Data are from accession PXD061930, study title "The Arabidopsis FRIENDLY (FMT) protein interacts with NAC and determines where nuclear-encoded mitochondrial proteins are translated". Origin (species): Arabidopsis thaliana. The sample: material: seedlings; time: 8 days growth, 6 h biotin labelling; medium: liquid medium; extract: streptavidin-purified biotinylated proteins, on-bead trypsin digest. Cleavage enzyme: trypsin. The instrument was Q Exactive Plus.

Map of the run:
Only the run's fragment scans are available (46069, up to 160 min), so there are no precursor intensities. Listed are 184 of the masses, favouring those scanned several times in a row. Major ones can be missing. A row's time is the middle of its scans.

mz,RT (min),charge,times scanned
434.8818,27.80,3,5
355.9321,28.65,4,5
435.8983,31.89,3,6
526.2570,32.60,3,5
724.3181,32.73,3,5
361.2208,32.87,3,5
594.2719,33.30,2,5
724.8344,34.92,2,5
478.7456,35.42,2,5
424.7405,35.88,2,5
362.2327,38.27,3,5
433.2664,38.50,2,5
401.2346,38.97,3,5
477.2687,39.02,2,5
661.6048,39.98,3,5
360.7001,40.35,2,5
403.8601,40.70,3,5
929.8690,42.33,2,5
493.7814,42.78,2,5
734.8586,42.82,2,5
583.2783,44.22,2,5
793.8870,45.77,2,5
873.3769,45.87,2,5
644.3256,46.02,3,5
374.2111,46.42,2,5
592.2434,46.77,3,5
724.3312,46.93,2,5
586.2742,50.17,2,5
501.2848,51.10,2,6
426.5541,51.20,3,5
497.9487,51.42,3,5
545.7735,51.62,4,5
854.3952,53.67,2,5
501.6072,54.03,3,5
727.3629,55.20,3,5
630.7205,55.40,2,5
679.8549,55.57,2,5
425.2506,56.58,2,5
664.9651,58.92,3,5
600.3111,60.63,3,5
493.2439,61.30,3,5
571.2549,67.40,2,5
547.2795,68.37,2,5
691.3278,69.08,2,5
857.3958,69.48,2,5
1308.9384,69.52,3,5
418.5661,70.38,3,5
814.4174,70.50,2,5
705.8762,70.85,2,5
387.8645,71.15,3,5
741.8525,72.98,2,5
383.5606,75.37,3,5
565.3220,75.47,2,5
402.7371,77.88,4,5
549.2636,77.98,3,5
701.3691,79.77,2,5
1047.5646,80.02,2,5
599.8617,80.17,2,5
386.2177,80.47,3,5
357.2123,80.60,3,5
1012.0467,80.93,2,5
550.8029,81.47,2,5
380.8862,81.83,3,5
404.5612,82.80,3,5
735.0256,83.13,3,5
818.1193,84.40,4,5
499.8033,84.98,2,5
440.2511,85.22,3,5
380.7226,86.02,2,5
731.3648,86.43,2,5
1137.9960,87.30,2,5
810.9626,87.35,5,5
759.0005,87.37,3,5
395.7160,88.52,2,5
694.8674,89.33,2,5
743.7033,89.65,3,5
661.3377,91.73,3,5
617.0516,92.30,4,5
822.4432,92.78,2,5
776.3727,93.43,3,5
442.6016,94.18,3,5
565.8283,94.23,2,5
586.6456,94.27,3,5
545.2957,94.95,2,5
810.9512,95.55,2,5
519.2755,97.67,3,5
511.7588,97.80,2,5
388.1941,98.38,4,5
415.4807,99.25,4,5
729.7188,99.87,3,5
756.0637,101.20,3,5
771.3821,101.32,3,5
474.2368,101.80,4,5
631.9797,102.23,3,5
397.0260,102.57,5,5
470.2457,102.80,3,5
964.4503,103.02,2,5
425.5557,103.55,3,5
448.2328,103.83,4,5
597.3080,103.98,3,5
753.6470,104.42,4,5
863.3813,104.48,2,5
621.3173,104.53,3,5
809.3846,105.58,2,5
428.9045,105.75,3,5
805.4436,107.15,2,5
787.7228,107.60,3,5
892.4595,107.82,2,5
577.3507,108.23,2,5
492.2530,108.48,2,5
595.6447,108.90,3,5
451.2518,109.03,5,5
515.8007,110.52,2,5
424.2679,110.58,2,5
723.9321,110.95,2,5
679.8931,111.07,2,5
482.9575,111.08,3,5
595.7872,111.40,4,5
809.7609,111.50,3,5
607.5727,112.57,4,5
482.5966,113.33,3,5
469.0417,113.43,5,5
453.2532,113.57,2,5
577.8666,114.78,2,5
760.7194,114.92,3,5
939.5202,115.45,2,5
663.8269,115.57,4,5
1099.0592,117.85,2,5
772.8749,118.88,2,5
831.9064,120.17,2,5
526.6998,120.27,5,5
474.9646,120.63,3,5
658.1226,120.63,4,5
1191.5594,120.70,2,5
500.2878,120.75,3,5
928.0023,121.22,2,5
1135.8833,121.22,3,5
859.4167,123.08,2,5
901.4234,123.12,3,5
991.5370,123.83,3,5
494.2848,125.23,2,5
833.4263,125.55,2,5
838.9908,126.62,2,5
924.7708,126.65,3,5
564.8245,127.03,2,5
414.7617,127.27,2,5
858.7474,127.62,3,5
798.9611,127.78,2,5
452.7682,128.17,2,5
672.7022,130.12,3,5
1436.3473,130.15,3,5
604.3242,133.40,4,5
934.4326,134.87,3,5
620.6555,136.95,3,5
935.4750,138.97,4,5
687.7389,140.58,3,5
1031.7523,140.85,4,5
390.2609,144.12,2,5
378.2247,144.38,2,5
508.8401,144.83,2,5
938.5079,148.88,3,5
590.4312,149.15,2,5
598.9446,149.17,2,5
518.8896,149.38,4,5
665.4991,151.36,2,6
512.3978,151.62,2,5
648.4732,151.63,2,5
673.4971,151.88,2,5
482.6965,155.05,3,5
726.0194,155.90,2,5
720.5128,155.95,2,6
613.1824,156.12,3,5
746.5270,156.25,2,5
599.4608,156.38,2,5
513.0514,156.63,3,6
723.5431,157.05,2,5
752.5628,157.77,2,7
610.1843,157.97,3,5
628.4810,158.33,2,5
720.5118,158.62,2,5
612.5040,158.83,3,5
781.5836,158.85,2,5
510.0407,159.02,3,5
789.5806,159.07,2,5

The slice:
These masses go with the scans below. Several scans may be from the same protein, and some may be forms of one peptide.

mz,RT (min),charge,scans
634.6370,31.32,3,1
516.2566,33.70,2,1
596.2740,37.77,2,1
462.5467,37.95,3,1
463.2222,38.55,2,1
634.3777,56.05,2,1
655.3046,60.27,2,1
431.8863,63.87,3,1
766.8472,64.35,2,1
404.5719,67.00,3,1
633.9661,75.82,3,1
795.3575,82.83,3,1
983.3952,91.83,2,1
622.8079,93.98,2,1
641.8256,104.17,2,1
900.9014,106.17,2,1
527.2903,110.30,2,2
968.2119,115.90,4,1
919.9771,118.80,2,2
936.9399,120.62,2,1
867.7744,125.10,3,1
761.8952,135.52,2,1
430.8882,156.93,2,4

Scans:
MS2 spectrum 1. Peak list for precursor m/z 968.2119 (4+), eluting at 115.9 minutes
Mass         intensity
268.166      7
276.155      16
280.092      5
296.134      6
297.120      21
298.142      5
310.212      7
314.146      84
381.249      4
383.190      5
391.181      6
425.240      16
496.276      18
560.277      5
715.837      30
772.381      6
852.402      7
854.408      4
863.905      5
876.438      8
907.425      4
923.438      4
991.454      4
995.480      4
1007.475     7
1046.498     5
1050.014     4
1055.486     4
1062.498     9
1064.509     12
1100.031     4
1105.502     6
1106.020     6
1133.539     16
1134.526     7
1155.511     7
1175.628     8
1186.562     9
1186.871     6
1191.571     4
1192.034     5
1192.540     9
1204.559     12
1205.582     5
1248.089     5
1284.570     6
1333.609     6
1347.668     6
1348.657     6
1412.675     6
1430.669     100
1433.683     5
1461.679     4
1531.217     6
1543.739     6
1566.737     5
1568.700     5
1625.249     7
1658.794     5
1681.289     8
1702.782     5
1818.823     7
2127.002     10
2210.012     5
Plausible peptides:
  NQAPVLDAPFANHLGN(+0.98)GYSASSNLPEAAADEEKVDEK, probability 60%
  NQAPVLDAPFANHLGNGYSASSNLPEAAADEEKVDEK via the M+1 peak, probability 15%
  NQAPVLDAPFANHLGNGYSASSN(+0.98)LPEAAADEEKVDEK, probability 5%
Source protein: Calcium-binding EF hand family protein (ATEH1, Q9LM78), if the peptide is right
Labelled peaks under the best match:
ion	m/z
APV internal	268.166
y(2)	276.155
b(3)-H2O	296.134
b(3)-NH3	297.120
PEA internal	298.142
PVL internal	310.212
b(3)	314.146
APVL internal	381.249
y(3)	391.181
PVLD internal	425.240
PVLDA internal	496.276
y(13)++	715.837
y(14)++	772.381
y(16)-H2O++	863.905
y(7)	876.438
y(17)-H2O++	907.425
y(8)	991.454
y(19)++	995.480
y(9)	1062.498
y(21)++	1105.502
y(10)	1133.539
b(23)-NH3++	1155.511
y(11)-H2O	1186.562
y(11)	1204.559
y(24)++	1248.089
y(12)	1333.609
y(13)-H2O	1412.675
y(13)	1430.669
y(29)++	1531.217
y(14)	1543.739
y(30)++	1566.737
y(21)	2210.012

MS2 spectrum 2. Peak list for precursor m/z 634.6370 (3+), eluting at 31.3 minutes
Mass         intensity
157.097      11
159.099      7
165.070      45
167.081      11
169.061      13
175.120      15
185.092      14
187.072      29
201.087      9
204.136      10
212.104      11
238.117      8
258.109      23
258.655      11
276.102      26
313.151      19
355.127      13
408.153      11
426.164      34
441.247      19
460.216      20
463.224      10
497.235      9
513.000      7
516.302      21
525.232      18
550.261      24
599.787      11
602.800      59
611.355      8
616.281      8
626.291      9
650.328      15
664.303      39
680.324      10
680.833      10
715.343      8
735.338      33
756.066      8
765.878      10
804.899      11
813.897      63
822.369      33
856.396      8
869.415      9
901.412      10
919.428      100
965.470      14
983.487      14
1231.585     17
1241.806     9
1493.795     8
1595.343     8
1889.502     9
Plausible peptides:
  EGGEAVKPSQPSANSSNSR, probability 99%
Source protein: Translation initiation factor IF-2, chloroplastic (At1g17220, Q9SHI1)
Labelled peaks:
ion	m/z
PS-CO internal	157.097
PS-H2O internal	167.081
b(2)-H2O	169.061
y(1)	175.120
PS internal	185.092
b(2)	187.072
EA internal	201.087
GEA internal	258.109
PSQ internal	313.151
b(4)-H2O	355.127
b(5)-H2O	426.164
KPSQ internal	441.247
y(9)++	460.216
y(4)	463.224
PSQPS internal	497.235
b(6)-H2O	525.232
y(5)	550.261
y(12)++	616.281
y(6)	664.303
y(13)++	680.324
y(7)	735.338
y(8)	822.369
y(9)-H2O	901.412
y(9)	919.428
b(10)-H2O	965.470
b(10)	983.487
y(12)	1231.585

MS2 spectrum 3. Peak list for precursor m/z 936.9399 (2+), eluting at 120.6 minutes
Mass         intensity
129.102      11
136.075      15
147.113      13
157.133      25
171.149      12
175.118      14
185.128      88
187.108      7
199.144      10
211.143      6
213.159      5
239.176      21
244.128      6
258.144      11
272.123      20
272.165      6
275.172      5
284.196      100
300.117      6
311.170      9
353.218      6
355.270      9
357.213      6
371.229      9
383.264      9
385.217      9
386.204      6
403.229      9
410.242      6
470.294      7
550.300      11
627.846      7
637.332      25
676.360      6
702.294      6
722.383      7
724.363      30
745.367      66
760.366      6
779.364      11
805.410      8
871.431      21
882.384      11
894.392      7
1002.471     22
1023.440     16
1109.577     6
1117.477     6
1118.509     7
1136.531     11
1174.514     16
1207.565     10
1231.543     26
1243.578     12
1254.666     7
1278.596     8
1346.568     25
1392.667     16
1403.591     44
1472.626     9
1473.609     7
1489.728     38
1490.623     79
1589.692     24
Plausible peptides:
  ALVVSGN(+0.98)GGDMFSSFQQK, probability 99%
Source protein: Calcium-binding EF hand family protein (ATEH1, Q9LM78)
Labelled peaks:
ion	m/z
y(1)-H2O	129.102
y(1)	147.113
a(2)	157.133
VV-CO internal	171.149
b(2)	185.128
VS internal	187.108
VV internal	199.144
LV internal	213.159
VSG internal	244.128
y(2)-NH3	258.144
y(2)	275.172
b(3)	284.196
a(4)	355.270
b(4)	383.264
y(3)-H2O	385.217
y(3)-NH3	386.204
y(3)	403.229
b(5)	470.294
y(4)	550.300
y(5)	637.332
y(13)++	702.294
y(6)	724.363
b(11)	1002.471
y(10)	1174.514
y(11)	1231.543
y(12)	1346.568
y(13)	1403.591
y(14)-H2O	1472.626
y(14)-NH3	1473.609
y(14)	1490.623
y(15)	1589.692

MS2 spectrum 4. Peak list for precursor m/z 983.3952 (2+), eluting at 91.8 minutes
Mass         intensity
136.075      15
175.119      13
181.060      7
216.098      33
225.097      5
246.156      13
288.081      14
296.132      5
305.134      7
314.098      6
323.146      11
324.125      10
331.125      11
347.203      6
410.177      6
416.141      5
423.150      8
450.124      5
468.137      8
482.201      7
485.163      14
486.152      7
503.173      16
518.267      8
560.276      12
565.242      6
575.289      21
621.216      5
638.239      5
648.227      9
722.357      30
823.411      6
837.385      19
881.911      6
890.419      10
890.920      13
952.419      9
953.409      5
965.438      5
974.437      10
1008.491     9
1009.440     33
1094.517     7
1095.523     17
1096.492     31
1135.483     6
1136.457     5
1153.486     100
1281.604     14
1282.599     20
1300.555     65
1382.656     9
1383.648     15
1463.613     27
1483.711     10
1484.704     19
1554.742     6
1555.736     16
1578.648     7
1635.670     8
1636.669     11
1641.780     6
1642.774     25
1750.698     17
Plausible peptides:
  SQDGDYFGSGDDFGGNTAR, probability 99%
Source protein: Calcium-binding EF hand family protein (ATEH1, Q9LM78)
Labelled peaks:
ion	m/z
imm(Y)	136.075
y(1)	175.119
b(2)	216.098
y(2)	246.156
DGD internal	288.081
b(3)-NH3	314.098
b(3)	331.125
y(3)	347.203
QDGD internal	416.141
b(5)-H2O	485.163
b(5)-NH3	486.152
b(5)	503.173
y(5)	518.267
y(6)	575.289
b(6)-H2O	648.227
y(7)	722.357
y(8)	837.385
y(9)	952.419
y(10)	1009.440
y(12)-H2O	1135.483
y(12)-NH3	1136.457
y(12)	1153.486
y(13)	1300.555
y(14)	1463.613
y(15)	1578.648
y(16)	1635.670
y(16) 13C	1636.669
y(17)	1750.698
Probable co-eluting peptide: NAHSATTWSGQYVGGAEAR, 2+, precursor 981.95. Ions: b(3) 323.146, b(4) 410.177, y(6) 560.276, y(11) 1094.517

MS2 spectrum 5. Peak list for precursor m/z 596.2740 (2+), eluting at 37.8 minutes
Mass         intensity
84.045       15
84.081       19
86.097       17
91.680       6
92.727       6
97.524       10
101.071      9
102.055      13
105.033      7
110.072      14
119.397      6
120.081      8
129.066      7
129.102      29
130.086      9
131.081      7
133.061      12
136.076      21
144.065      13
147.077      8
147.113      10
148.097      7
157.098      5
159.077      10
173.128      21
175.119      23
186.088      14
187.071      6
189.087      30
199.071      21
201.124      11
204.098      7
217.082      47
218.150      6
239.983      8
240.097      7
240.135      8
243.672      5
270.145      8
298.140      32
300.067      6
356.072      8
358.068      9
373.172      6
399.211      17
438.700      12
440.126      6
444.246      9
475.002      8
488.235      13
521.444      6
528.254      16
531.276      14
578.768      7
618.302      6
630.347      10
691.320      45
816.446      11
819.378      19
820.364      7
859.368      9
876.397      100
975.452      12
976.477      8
Plausible peptides:
  DTVGQYESHR, probability 99%
Source protein: Sucrose synthase 4 (SUS4, Q9LXL5)
Labelled peaks:
ion	m/z
imm(E-H2O)	84.045
imm(Q)	101.071
imm(E)	102.055
imm(H)	110.072
VG-CO internal	129.102
imm(Y)	136.076
VG internal	157.098
TV-CO internal	173.128
y(1)	175.119
GQ internal	186.088
a(2)	189.087
b(2)-H2O	199.071
TV internal	201.124
b(2)	217.082
b(3)-H2O	298.140
b(4)	373.172
y(3)	399.211
y(7)++	438.700
y(8)++	488.235
y(4)	528.254
y(5)	691.320
y(6)	819.378
y(7)-NH3	859.368
y(7)	876.397

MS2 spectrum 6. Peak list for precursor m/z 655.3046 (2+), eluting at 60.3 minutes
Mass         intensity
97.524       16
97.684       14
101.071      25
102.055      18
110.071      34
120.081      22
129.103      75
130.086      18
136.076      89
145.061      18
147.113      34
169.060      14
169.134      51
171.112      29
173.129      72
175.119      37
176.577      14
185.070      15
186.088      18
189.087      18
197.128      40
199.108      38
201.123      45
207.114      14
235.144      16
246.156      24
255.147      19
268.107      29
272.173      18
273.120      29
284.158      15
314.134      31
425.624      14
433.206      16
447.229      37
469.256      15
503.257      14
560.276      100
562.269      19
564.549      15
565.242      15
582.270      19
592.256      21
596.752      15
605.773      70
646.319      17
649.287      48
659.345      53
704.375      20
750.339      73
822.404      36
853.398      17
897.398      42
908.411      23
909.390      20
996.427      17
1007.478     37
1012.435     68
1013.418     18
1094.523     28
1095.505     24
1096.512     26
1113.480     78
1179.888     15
Plausible peptides:
  VPTDFTSDASNR, probability 99%
Source protein: Uncharacterized protein (At3g52240, A0A384KC45)
Labelled peaks:
ion	m/z
imm(F)	120.081
a(2)	169.134
y(1)	175.119
b(2)	197.128
ASN internal	273.120
PTD internal	314.134
y(4)	447.229
b(5)	560.276
y(5)	562.269
y(11)++	605.773
y(6)	649.287
y(7)	750.339
y(8)	897.398
y(9)	1012.435
y(10)	1113.480

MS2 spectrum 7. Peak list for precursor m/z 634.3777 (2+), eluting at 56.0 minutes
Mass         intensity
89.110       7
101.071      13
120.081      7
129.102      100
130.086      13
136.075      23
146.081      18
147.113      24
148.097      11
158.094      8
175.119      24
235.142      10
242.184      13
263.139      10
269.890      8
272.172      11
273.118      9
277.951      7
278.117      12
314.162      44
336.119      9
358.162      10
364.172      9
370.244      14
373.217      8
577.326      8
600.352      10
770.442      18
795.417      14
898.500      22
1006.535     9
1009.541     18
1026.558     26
Plausible peptides:
  IKQQGLNITPR, probability 99%
Source protein: Sucrose synthase 4 (SUS4, Q9LXL5)
Labelled peaks:
ion	m/z
imm(Q)	101.071
y(1)-NH3	158.094
y(1)	175.119
b(2)	242.184
y(2)	272.172
b(3)	370.244
y(3)	373.217
y(5)	600.352
y(7)	770.442
y(8)	898.500
y(9)-NH3	1009.541
y(9)	1026.558

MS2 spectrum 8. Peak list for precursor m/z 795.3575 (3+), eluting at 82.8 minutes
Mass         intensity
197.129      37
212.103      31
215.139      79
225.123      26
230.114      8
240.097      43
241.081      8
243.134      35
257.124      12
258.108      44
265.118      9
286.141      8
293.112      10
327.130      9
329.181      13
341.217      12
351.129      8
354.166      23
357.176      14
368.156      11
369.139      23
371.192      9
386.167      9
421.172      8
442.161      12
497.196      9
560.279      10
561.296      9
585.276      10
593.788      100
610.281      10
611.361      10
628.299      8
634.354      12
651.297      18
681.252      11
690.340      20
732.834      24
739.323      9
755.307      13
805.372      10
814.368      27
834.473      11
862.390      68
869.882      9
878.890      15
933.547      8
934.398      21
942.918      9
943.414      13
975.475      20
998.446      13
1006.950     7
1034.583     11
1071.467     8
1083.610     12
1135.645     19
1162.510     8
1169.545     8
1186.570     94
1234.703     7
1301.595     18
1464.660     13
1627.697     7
Plausible peptides:
  ELEQQEYYDPNIGDEEREK, probability 99%
Source protein: Hsp70-Hsp90 organizing protein 2 (HOP2, Q5XEP2)
Labelled peaks:
ion	m/z
PN internal	212.103
a(2)	215.139
b(2)-H2O	225.123
EQ-CO internal	230.114
EQ-H2O internal	240.097
b(2)	243.134
QQ internal	257.124
EQ internal	258.108
EY-CO internal	265.118
IGD internal	286.141
EY internal	293.112
DPN internal	327.130
b(3)-H2O	354.166
EQQ-H2O internal	368.156
LEQ internal	371.192
EQQ internal	386.167
QEY internal	421.172
YYD internal	442.161
y(4)	561.296
y(10)-NH3++	585.276
y(10)++	593.788
b(5)-H2O	610.281
b(5)	628.299
y(11)++	651.297
y(5)	690.340
y(12)++	732.834
b(6)-H2O	739.323
y(6)	805.372
y(13)++	814.368
y(7)	862.390
y(14)-H2O++	869.882
y(14)++	878.890
y(15)-NH3++	934.398
y(15)++	942.918
y(15)++ 13C	943.414
y(8)	975.475
y(16)++	1006.950
y(17)++	1071.467
y(10)-NH3	1169.545
y(10)	1186.570
y(11)	1301.595
y(12)	1464.660

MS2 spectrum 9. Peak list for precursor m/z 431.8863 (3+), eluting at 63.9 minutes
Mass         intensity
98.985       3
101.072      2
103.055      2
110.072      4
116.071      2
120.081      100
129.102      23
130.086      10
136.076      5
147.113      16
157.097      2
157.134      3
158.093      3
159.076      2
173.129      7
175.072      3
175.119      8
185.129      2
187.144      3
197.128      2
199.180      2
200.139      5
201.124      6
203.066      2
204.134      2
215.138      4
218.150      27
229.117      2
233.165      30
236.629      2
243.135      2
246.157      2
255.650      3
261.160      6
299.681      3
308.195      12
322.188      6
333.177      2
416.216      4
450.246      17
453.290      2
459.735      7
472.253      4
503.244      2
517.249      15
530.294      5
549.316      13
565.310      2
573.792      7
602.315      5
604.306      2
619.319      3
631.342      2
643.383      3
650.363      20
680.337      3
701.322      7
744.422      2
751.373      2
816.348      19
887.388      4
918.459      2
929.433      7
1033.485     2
Plausible peptides:
  FLDSNLRDDAK, probability 99%
Source protein: Protein IQ-DOMAIN 5 (IQD5, F4J061)
Labelled peaks:
ion	m/z
imm(F)	120.081
y(1)-H2O	129.102
y(1)-NH3	130.086
y(1)	147.113
DS-CO internal	175.072
y(2)-H2O	200.139
y(2)-NH3	201.124
DS internal	203.066
y(2)	218.150
LD internal	229.117
a(2)	233.165
b(2)	261.160
y(3)	333.177
y(7)++	416.216
y(8)++	459.735
y(9)++	517.249
y(10)++	573.792
y(5)	604.306
y(8)	918.459
y(9)	1033.485
Probable co-eluting peptide: KKSDALTVQFR, 3+, precursor 431.58. Ions: y(1) 175.119, y(2) 322.188, y(3) 450.246, b(5) 530.294, y(4) 549.316, y(5) 650.363, b(7) 744.422

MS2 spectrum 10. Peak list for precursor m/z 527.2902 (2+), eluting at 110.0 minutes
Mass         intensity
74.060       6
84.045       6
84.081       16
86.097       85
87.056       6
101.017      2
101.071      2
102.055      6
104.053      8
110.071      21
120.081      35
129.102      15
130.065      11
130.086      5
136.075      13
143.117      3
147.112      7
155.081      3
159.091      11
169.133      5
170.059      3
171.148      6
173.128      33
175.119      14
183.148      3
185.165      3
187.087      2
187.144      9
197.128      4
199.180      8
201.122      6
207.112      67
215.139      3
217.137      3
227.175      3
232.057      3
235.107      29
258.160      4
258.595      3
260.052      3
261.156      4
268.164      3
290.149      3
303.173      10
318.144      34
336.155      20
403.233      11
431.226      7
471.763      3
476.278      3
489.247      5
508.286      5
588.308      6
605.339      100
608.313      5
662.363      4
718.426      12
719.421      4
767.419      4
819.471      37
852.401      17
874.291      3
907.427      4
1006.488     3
Plausible peptides:
  SFTLPGLYR, probability 99%
Source protein: Sucrose synthase 4 (SUS4, Q9LXL5)
Labelled peaks:
ion	m/z
imm(T)	74.060
imm(L/I)	86.097
imm(F)	120.081
imm(Y)	136.075
PG internal	155.081
y(1)	175.119
TL-CO internal	187.144
TL-H2O internal	197.128
a(2)	207.112
TL internal	215.139
b(2)	235.107
LPG internal	268.164
y(5)++	303.173
b(3)-H2O	318.144
b(3)	336.155
b(4)-H2O	431.226
y(4)	508.286
y(5)-NH3	588.308
y(5)	605.339
y(6)	718.426
y(7)	819.471

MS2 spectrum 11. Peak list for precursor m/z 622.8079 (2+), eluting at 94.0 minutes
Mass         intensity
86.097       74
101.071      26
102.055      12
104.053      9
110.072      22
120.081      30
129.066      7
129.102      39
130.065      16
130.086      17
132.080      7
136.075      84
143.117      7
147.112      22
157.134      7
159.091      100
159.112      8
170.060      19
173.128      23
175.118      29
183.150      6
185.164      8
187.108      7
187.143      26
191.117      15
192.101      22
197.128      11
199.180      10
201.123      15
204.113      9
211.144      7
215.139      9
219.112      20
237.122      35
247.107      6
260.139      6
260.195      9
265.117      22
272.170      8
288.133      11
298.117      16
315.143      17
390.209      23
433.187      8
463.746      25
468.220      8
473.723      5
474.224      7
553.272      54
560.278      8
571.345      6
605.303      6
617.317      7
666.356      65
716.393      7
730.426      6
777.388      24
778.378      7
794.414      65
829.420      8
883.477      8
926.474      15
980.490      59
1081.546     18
Plausible peptides:
  YTWQIYSQR, probability 99%
Source protein: Sucrose synthase 4 (SUS4, Q9LXL5) (or a close relative)
Labelled peaks:
ion	m/z
imm(L/I)	86.097
imm(Q)	101.071
imm(Y)	136.075
imm(W)	159.091
y(1)	175.118
a(2)	237.122
b(2)-H2O	247.107
TW-CO internal	260.139
b(2)	265.117
TW internal	288.133
WQ internal	315.143
y(3)	390.209
b(3)-H2O	433.187
y(4)	553.272
y(5)	666.356
y(6)-NH3	777.388
y(6)	794.414
y(7)	980.490
y(8)	1081.546

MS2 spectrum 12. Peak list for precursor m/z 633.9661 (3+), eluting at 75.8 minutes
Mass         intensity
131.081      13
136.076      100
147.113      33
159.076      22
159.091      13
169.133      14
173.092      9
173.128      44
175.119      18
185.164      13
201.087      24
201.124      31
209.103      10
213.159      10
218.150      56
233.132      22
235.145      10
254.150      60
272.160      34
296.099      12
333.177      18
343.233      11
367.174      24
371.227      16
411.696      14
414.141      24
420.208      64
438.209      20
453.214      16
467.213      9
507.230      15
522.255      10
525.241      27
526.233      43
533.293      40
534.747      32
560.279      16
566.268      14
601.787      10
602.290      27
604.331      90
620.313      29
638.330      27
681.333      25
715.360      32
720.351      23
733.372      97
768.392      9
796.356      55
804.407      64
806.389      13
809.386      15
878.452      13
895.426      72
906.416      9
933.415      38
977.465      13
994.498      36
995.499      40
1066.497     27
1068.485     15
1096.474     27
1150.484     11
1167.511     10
Plausible peptides:
  SAAHASLNHYDEALSDAK, probability 99%
Source protein: Hsp70-Hsp90 organizing protein 2 (HOP2, Q5XEP2)
Labelled peaks:
ion	m/z
a(2)	131.081
imm(Y)	136.076
y(1)	147.113
b(2)	159.076
EA-CO internal	173.092
EA internal	201.087
y(2)-NH3	201.124
AH internal	209.103
y(2)	218.150
y(3)	333.177
b(4)	367.174
y(4)	420.208
b(5)	438.209
b(6)-H2O	507.230
b(6)	525.241
y(5)	533.293
y(6)	604.331
b(7)-H2O	620.313
b(7)	638.330
y(7)-H2O	715.360
y(7)	733.372
b(11)-NH3	1150.484
b(11)	1167.511
Probable co-eluting peptide: GTIVVDNSSAFR, 2+, precursor 633.33. Ions: y(1) 175.119, b(3) 272.160, b(4) 371.227, y(6) 681.333, y(7) 796.356, y(8) 895.426, y(9) 994.498

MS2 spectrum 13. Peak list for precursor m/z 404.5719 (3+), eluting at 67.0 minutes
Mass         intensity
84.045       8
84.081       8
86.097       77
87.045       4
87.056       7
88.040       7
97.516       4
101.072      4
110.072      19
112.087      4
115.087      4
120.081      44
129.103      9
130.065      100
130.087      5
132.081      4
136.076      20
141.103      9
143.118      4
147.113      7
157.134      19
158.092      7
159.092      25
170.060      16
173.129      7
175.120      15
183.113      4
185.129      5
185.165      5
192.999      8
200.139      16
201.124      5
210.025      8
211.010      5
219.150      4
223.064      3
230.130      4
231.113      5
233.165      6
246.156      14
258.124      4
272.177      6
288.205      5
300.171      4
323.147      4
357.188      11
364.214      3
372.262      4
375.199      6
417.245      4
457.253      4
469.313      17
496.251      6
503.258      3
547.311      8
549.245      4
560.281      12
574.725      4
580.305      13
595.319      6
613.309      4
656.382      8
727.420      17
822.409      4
Plausible peptides:
  ALIWAAGRPQK via the M+1 peak, probability 55%
Source protein: ARF guanine-nucleotide exchange factor GNOM (GN, Q42510), if the peptide is right
Labelled peaks:
ion	m/z
imm(Q-NH3)	84.045
imm(K-NH3)	84.081
imm(L/I)	86.097
imm(Q)	101.072
imm(R-NH3)	112.087
y(1)-H2O	129.103
y(1)-NH3	130.087
y(1)	147.113
a(2)	157.134
imm(W)	159.092
b(2)	185.129
y(7)++	364.214
y(8)++	457.253
y(6)	656.382
y(7)	727.420

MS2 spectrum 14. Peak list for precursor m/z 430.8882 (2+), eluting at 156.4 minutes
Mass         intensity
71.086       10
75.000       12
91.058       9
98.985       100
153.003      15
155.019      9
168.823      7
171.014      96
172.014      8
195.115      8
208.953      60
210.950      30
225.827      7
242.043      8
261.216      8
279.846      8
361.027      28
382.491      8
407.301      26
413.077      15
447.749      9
Plausible peptides: unidentified

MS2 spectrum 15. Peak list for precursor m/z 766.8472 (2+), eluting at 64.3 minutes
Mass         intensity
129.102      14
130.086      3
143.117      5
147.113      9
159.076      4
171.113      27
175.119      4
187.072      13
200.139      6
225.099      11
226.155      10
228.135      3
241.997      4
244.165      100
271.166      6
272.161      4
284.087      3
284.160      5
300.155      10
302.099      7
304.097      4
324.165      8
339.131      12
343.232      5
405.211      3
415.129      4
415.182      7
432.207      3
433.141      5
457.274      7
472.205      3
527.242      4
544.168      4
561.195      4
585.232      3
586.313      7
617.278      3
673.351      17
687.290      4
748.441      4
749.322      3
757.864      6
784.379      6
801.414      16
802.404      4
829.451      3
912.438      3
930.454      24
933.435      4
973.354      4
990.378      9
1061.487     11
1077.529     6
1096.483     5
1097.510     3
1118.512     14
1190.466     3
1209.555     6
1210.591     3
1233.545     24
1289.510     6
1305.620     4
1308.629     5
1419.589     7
Plausible peptides:
  LGEN(+0.98)GMEQSENVPK, probability 99%
Source protein: Protein IQ-DOMAIN 5 (IQD5, F4J061)
Labelled peaks:
ion	m/z
y(1)-H2O	129.102
y(1)-NH3	130.086
a(2)	143.117
y(1)	147.113
GE-CO internal	159.076
b(2)	171.113
GE internal	187.072
y(2)-H2O	226.155
y(2)	244.165
a(3)	272.161
GEN(+0.98)-H2O internal	284.087
b(3)	300.155
GEN(+0.98) internal	302.099
N(+0.98)GM internal	304.097
y(3)	343.232
b(4)	415.182
EN(+0.98)GM internal	433.141
y(4)	457.274
b(5)	472.205
b(6)-H2O	585.232
y(5)	586.313
y(11)++	617.278
y(6)	673.351
y(7)-NH3	784.379
y(7)	801.414
y(8)-H2O	912.438
y(8)	930.454
y(9)	1061.487
y(10)	1118.512
b(11)	1190.466
y(11)	1233.545
b(12)	1289.510
y(13)	1419.589

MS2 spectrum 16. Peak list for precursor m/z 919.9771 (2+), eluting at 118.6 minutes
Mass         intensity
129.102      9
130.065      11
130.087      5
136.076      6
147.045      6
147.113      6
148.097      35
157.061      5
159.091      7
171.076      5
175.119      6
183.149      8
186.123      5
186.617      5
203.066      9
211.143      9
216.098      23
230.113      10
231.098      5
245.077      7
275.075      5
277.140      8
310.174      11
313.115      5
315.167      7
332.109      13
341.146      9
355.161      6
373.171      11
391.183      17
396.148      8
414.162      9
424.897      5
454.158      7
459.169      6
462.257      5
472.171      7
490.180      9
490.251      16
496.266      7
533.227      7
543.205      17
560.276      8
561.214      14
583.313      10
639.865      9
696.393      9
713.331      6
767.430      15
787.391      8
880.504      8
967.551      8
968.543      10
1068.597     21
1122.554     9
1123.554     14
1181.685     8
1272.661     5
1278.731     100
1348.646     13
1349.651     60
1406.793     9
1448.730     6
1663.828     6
Plausible peptides:
  SDETGAPITSIALSSVYK, probability 99%
Source protein: ARF guanine-nucleotide exchange factor GNOM (GN, Q42510)
Labelled peaks:
ion	m/z
y(1)-H2O	129.102
y(1)-NH3	130.087
imm(Y)	136.076
y(1)	147.113
PI-CO internal	183.149
b(2)	203.066
PI internal	211.143
TGA internal	230.113
ET internal	231.098
DE internal	245.077
y(2)	310.174
b(3)	332.109
b(5)-H2O	472.171
b(5)	490.180
b(6)-H2O	543.205
b(6)	561.214
y(5)	583.313
y(12)++	639.865
y(6)	696.393
y(7)	767.430
y(8)	880.504
y(9)	967.551
y(10)	1068.597
y(11)	1181.685
y(12)	1278.731
y(14)	1406.793

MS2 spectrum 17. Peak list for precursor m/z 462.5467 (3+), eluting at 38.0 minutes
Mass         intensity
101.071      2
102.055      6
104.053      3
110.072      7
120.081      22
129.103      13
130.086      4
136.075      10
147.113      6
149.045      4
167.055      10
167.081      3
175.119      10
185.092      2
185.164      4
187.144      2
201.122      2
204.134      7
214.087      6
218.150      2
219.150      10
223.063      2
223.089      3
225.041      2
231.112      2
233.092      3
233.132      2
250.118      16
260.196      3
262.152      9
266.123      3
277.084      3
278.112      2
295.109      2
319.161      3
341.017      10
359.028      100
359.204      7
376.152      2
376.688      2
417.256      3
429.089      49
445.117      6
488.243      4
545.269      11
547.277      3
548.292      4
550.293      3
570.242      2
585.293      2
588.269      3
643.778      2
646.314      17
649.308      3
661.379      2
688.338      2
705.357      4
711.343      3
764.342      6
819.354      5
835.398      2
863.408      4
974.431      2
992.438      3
Plausible peptides:
  VFM(+15.99)EVDSDKDGK, probability 99%
Source protein: Calcium-binding EF hand family protein (ATEH1, Q9LM78)
Labelled peaks:
ion	m/z
imm(E)	102.055
imm(M)	104.053
imm(F)	120.081
y(1)-H2O	129.103
y(1)-NH3	130.086
y(1)	147.113
y(2)	204.134
a(2)	219.150
y(3)	319.161
y(10)++	570.242
y(11)++	643.778
y(6)	649.308
y(7)	764.342
y(8)	863.408
y(9)-H2O	974.431
y(9)	992.438

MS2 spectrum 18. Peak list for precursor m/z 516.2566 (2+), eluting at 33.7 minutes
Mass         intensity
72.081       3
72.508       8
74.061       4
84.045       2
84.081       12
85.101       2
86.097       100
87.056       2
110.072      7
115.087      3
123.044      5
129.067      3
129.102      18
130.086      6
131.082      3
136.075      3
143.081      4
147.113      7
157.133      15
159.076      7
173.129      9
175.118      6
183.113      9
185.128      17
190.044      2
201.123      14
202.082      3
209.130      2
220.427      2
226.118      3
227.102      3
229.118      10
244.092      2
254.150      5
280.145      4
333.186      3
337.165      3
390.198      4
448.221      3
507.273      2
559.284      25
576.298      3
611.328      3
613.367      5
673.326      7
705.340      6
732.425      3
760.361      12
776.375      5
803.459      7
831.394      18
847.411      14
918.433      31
Plausible peptides:
  ISASNPEGTR, probability 90%
Source protein: Ubiquitin-fold modifier-conjugating enzyme 1 (At1g27530, Q9SXC8)
Labelled peaks:
ion	m/z
imm(T)	74.061
imm(E-H2O)	84.045
imm(L/I)	86.097
imm(N)	87.056
SA-CO internal	131.082
SA internal	159.076
a(2)	173.129
y(1)	175.118
b(2)-H2O	183.113
b(2)	201.123
SN internal	202.082
PE internal	227.102
b(3)-H2O	254.150
y(5)++	280.145
y(3)	333.186
y(6)++	337.165
y(5)	559.284
y(6)	673.326
y(7)	760.361
y(8)	831.394
y(9)	918.433
Probable co-eluting peptide: LAAAESVNEK, 2+, precursor 516.27. Ions: y(1) 147.113, b(2) 185.128, y(3) 390.198, y(5) 576.298, y(6) 705.340, y(7) 776.375, y(8) 847.411

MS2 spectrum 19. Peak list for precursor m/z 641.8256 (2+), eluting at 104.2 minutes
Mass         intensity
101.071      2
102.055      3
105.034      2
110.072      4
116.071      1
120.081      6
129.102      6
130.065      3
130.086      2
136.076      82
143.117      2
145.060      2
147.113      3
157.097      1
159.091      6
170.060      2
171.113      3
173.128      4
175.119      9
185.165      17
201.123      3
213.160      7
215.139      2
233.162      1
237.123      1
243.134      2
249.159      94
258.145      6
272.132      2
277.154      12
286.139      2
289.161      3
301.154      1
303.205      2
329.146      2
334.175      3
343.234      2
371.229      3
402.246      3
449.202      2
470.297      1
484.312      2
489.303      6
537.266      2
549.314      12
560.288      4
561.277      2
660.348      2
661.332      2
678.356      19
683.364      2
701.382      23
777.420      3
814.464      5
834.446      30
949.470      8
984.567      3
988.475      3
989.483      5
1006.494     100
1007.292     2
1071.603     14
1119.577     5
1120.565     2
Plausible peptides:
  YIGDGVEFLNR, probability 99%
Source protein: Sucrose synthase 4 (SUS4, Q9LXL5)
Labelled peaks:
ion	m/z
imm(E)	102.055
imm(F)	120.081
GV-CO internal	129.102
imm(Y)	136.076
IG-CO internal	143.117
GV internal	157.097
IG internal	171.113
y(1)	175.119
a(2)	249.159
y(2)-NH3	272.132
b(2)	277.154
IGD internal	286.139
y(2)	289.161
GDGV internal	329.146
b(3)	334.175
y(3)	402.246
b(4)	449.202
y(4)	549.314
y(10)++	560.288
y(5)-H2O	660.348
y(5)-NH3	661.332
y(5)	678.356
y(6)	777.420
y(7)	834.446
y(8)	949.470
y(9)-H2O	988.475
y(9)	1006.494
y(10)	1119.577
Probable co-eluting peptide: LVSGLIPDAGTLK, 2+, precursor 642.38. Ions: y(1) 147.113, b(2) 213.160, b(5) 470.297, y(5) 489.303, y(7) 701.382, y(8) 814.464, y(10) 984.567, y(11) 1071.603

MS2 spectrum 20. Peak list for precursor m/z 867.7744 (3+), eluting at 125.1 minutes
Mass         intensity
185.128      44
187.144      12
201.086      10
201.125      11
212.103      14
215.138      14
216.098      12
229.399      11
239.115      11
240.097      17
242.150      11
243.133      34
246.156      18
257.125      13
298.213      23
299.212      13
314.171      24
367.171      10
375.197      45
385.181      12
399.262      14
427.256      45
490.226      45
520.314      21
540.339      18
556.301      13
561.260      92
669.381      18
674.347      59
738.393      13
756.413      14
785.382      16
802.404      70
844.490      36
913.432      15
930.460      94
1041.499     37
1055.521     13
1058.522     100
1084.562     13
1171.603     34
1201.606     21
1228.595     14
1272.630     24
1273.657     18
Plausible peptides:
  LALELESETSQQTLQQQLADEAR, probability 99%
Source protein: Protein IQ-DOMAIN 5 (IQD5, F4J061)
Labelled peaks:
ion	m/z
b(2)	185.128
TL-CO internal	187.144
EA internal	201.086
TL internal	215.138
SQ internal	216.098
LQ internal	242.150
LE internal	243.133
y(2)	246.156
QQ internal	257.125
b(3)	298.213
ALE internal	314.171
y(3)	375.197
QQQ internal	385.181
a(4)	399.262
b(4)	427.256
y(4)	490.226
b(5)	540.339
y(5)	561.260
b(6)	669.381
y(6)	674.347
b(7)	756.413
y(7)-NH3	785.382
y(7)	802.404
y(8)-NH3	913.432
y(8)	930.460
y(9)-NH3	1041.499
b(10)-H2O	1055.521
y(9)	1058.522
y(10)	1171.603

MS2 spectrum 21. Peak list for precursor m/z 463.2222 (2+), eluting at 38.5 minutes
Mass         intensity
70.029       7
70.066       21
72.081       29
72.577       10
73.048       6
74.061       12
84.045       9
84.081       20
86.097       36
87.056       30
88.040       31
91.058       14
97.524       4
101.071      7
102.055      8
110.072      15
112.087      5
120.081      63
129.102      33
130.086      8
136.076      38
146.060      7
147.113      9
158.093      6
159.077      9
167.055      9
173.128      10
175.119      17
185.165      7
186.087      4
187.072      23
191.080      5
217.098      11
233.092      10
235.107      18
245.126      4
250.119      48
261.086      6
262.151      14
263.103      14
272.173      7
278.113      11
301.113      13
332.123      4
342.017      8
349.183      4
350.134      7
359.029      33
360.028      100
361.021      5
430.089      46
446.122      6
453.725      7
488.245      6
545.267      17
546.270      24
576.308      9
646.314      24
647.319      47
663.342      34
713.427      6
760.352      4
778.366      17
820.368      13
Plausible peptides:
  FDSINSSR, probability 99%
Source protein: Calcium-binding EF hand family protein (ATEH1, Q9LM78)
Labelled peaks:
ion	m/z
imm(L/I)	86.097
imm(N)	87.056
imm(D)	88.040
imm(R-NH3)	112.087
imm(F)	120.081
y(1)-NH3	158.093
y(1)	175.119
a(2)	235.107
y(2)-NH3	245.126
y(2)	262.151
b(2)	263.103
b(3)-H2O	332.123
y(3)	349.183
b(3)	350.134
y(5)	576.308
y(6)-NH3	646.314
y(6)	663.342
y(7)-H2O	760.352
y(7)	778.366

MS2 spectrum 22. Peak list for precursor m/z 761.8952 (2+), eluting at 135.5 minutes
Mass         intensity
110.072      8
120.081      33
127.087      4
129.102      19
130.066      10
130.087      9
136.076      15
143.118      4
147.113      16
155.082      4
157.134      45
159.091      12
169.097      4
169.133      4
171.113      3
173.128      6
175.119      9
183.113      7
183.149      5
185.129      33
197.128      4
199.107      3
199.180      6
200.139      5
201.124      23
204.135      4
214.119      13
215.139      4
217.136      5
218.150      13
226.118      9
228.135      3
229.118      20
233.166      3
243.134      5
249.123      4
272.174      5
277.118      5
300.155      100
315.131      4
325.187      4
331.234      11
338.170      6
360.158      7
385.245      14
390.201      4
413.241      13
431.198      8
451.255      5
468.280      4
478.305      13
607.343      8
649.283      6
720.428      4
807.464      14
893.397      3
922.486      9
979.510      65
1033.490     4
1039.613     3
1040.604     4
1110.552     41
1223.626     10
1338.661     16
Plausible peptides:
  ALDLMGDSLEFLAK, probability 99%
Source protein: ARF guanine-nucleotide exchange factor GNOM (GN, Q42510)
Labelled peaks:
ion	m/z
imm(F)	120.081
y(1)-H2O	129.102
y(1)-NH3	130.087
y(1)	147.113
a(2)	157.134
b(2)	185.129
y(2)-H2O	200.139
y(2)-NH3	201.124
LE-CO internal	215.139
y(2)	218.150
LD internal	229.118
LE internal	243.134
EF-CO internal	249.123
EF internal	277.118
b(3)	300.155
y(3)	331.234
DLM internal	360.158
a(4)	385.245
LEF internal	390.201
b(4)	413.241
y(4)	478.305
y(5)	607.343
y(6)	720.428
y(7)	807.464
y(8)	922.486
y(9)	979.510
y(10)	1110.552
y(11)	1223.626
y(12)	1338.661

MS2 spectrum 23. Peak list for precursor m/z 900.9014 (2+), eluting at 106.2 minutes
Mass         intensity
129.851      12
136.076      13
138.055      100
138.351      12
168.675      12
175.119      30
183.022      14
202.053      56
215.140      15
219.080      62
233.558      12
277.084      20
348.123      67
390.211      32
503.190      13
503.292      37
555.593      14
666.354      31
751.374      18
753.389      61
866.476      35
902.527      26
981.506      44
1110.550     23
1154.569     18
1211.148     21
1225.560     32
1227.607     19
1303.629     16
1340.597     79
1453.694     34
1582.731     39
Plausible peptides:
  AM(+15.99)ELDDEDISYLTNR, probability 50%
  AM(+15.99)EIDDEDISYITNR, probability 50%
Mass alone cannot separate the I and L versions.
Source protein: Hsp70-Hsp90 organizing protein 2 (HOP2, Q5XEP2) (or a close relative)
Labelled peaks under the best match:
ion	m/z
imm(Y)	136.076
y(1)	175.119
LT internal	215.140
b(2)	219.080
M(+15.99)E internal	277.084
b(3)	348.123
y(3)	390.211
y(4)	503.292
y(5)	666.354
y(6)	753.389
y(7)	866.476
y(8)	981.506
y(9)	1110.550
y(10)	1225.560
y(11)	1340.597
y(12)	1453.694
y(13)	1582.731

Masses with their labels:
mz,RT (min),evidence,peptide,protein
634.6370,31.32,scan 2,EGGEAVKPSQPSANSSNSR,At1g17220
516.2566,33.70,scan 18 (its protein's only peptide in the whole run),ISASNPEGTR,At1g27530 (rests on one peptide)
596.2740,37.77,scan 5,DTVGQYESHR,SUS4
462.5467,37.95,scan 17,VFM(+15.99)EVDSDKDGK,ATEH1
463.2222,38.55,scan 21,FDSINSSR,ATEH1
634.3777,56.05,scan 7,IKQQGLNITPR,SUS4
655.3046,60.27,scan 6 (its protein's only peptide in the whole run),VPTDFTSDASNR,Uncharacterized protein (A0A384KC45) (rests on one peptide)
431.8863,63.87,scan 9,FLDSNLRDDAK,IQD5
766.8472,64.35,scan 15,LGEN(+0.98)GMEQSENVPK,IQD5
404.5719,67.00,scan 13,ALIWAAGRPQK via the M+1 peak (uncertain),"GN, if the peptide is right"
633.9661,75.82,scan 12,SAAHASLNHYDEALSDAK,HOP2
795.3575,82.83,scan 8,ELEQQEYYDPNIGDEEREK,HOP2
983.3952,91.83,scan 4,SQDGDYFGSGDDFGGNTAR,ATEH1
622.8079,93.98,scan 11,YTWQIYSQR,SUS4 (or a close relative)
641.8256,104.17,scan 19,YIGDGVEFLNR,SUS4
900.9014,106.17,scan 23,AM(+15.99)ELDDEDISYLTNR (I or L uncertain),HOP2 (or a close relative)
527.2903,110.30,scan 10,SFTLPGLYR,SUS4
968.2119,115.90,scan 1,NQAPVLDAPFANHLGN(+0.98)GYSASSNLPEAAADEEKVDEK (uncertain),"ATEH1, if the peptide is right"
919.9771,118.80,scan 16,SDETGAPITSIALSSVYK,GN
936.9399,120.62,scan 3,ALVVSGN(+0.98)GGDMFSSFQQK,ATEH1
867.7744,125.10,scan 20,LALELESETSQQTLQQQLADEAR,IQD5
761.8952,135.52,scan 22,ALDLMGDSLEFLAK,GN
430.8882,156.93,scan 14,unlabelled,-

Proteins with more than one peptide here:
- Scans 3, 4, 17 and 21: 4 peptides of Calcium-binding EF hand family protein (ATEH1, Q9LM78). These scans cover residues 246-263, 366-377, 826-844 and 937-944 of its 1019 residues. Scan 1 may belong here too.
- Scans 5, 7, 10, 11 and 19: 5 peptides of Sucrose synthase 4 (SUS4, Q9LXL5). These scans cover residues 154-164, 323-333, 491-509 and 753-761 of its 808 residues. 1 of the peptides could also come from a close relative.
- Scans 8, 12 and 23: 3 peptides of Hsp70-Hsp90 organizing protein 2 (HOP2, Q5XEP2). These scans cover residues 43-60, 269-283 and 370-388 of its 571 residues. 1 of the peptides could also come from a close relative.
- Scans 9, 15 and 20: 3 peptides of Protein IQ-DOMAIN 5 (IQD5, F4J061). These scans cover residues 153-175 and 257-281 of its 422 residues.
- Scans 16 and 22: 2 peptides of ARF guanine-nucleotide exchange factor GNOM (GN, Q42510). These scans cover residues 103-120 and 1207-1220 of its 1451 residues. Scan 13 may belong here too.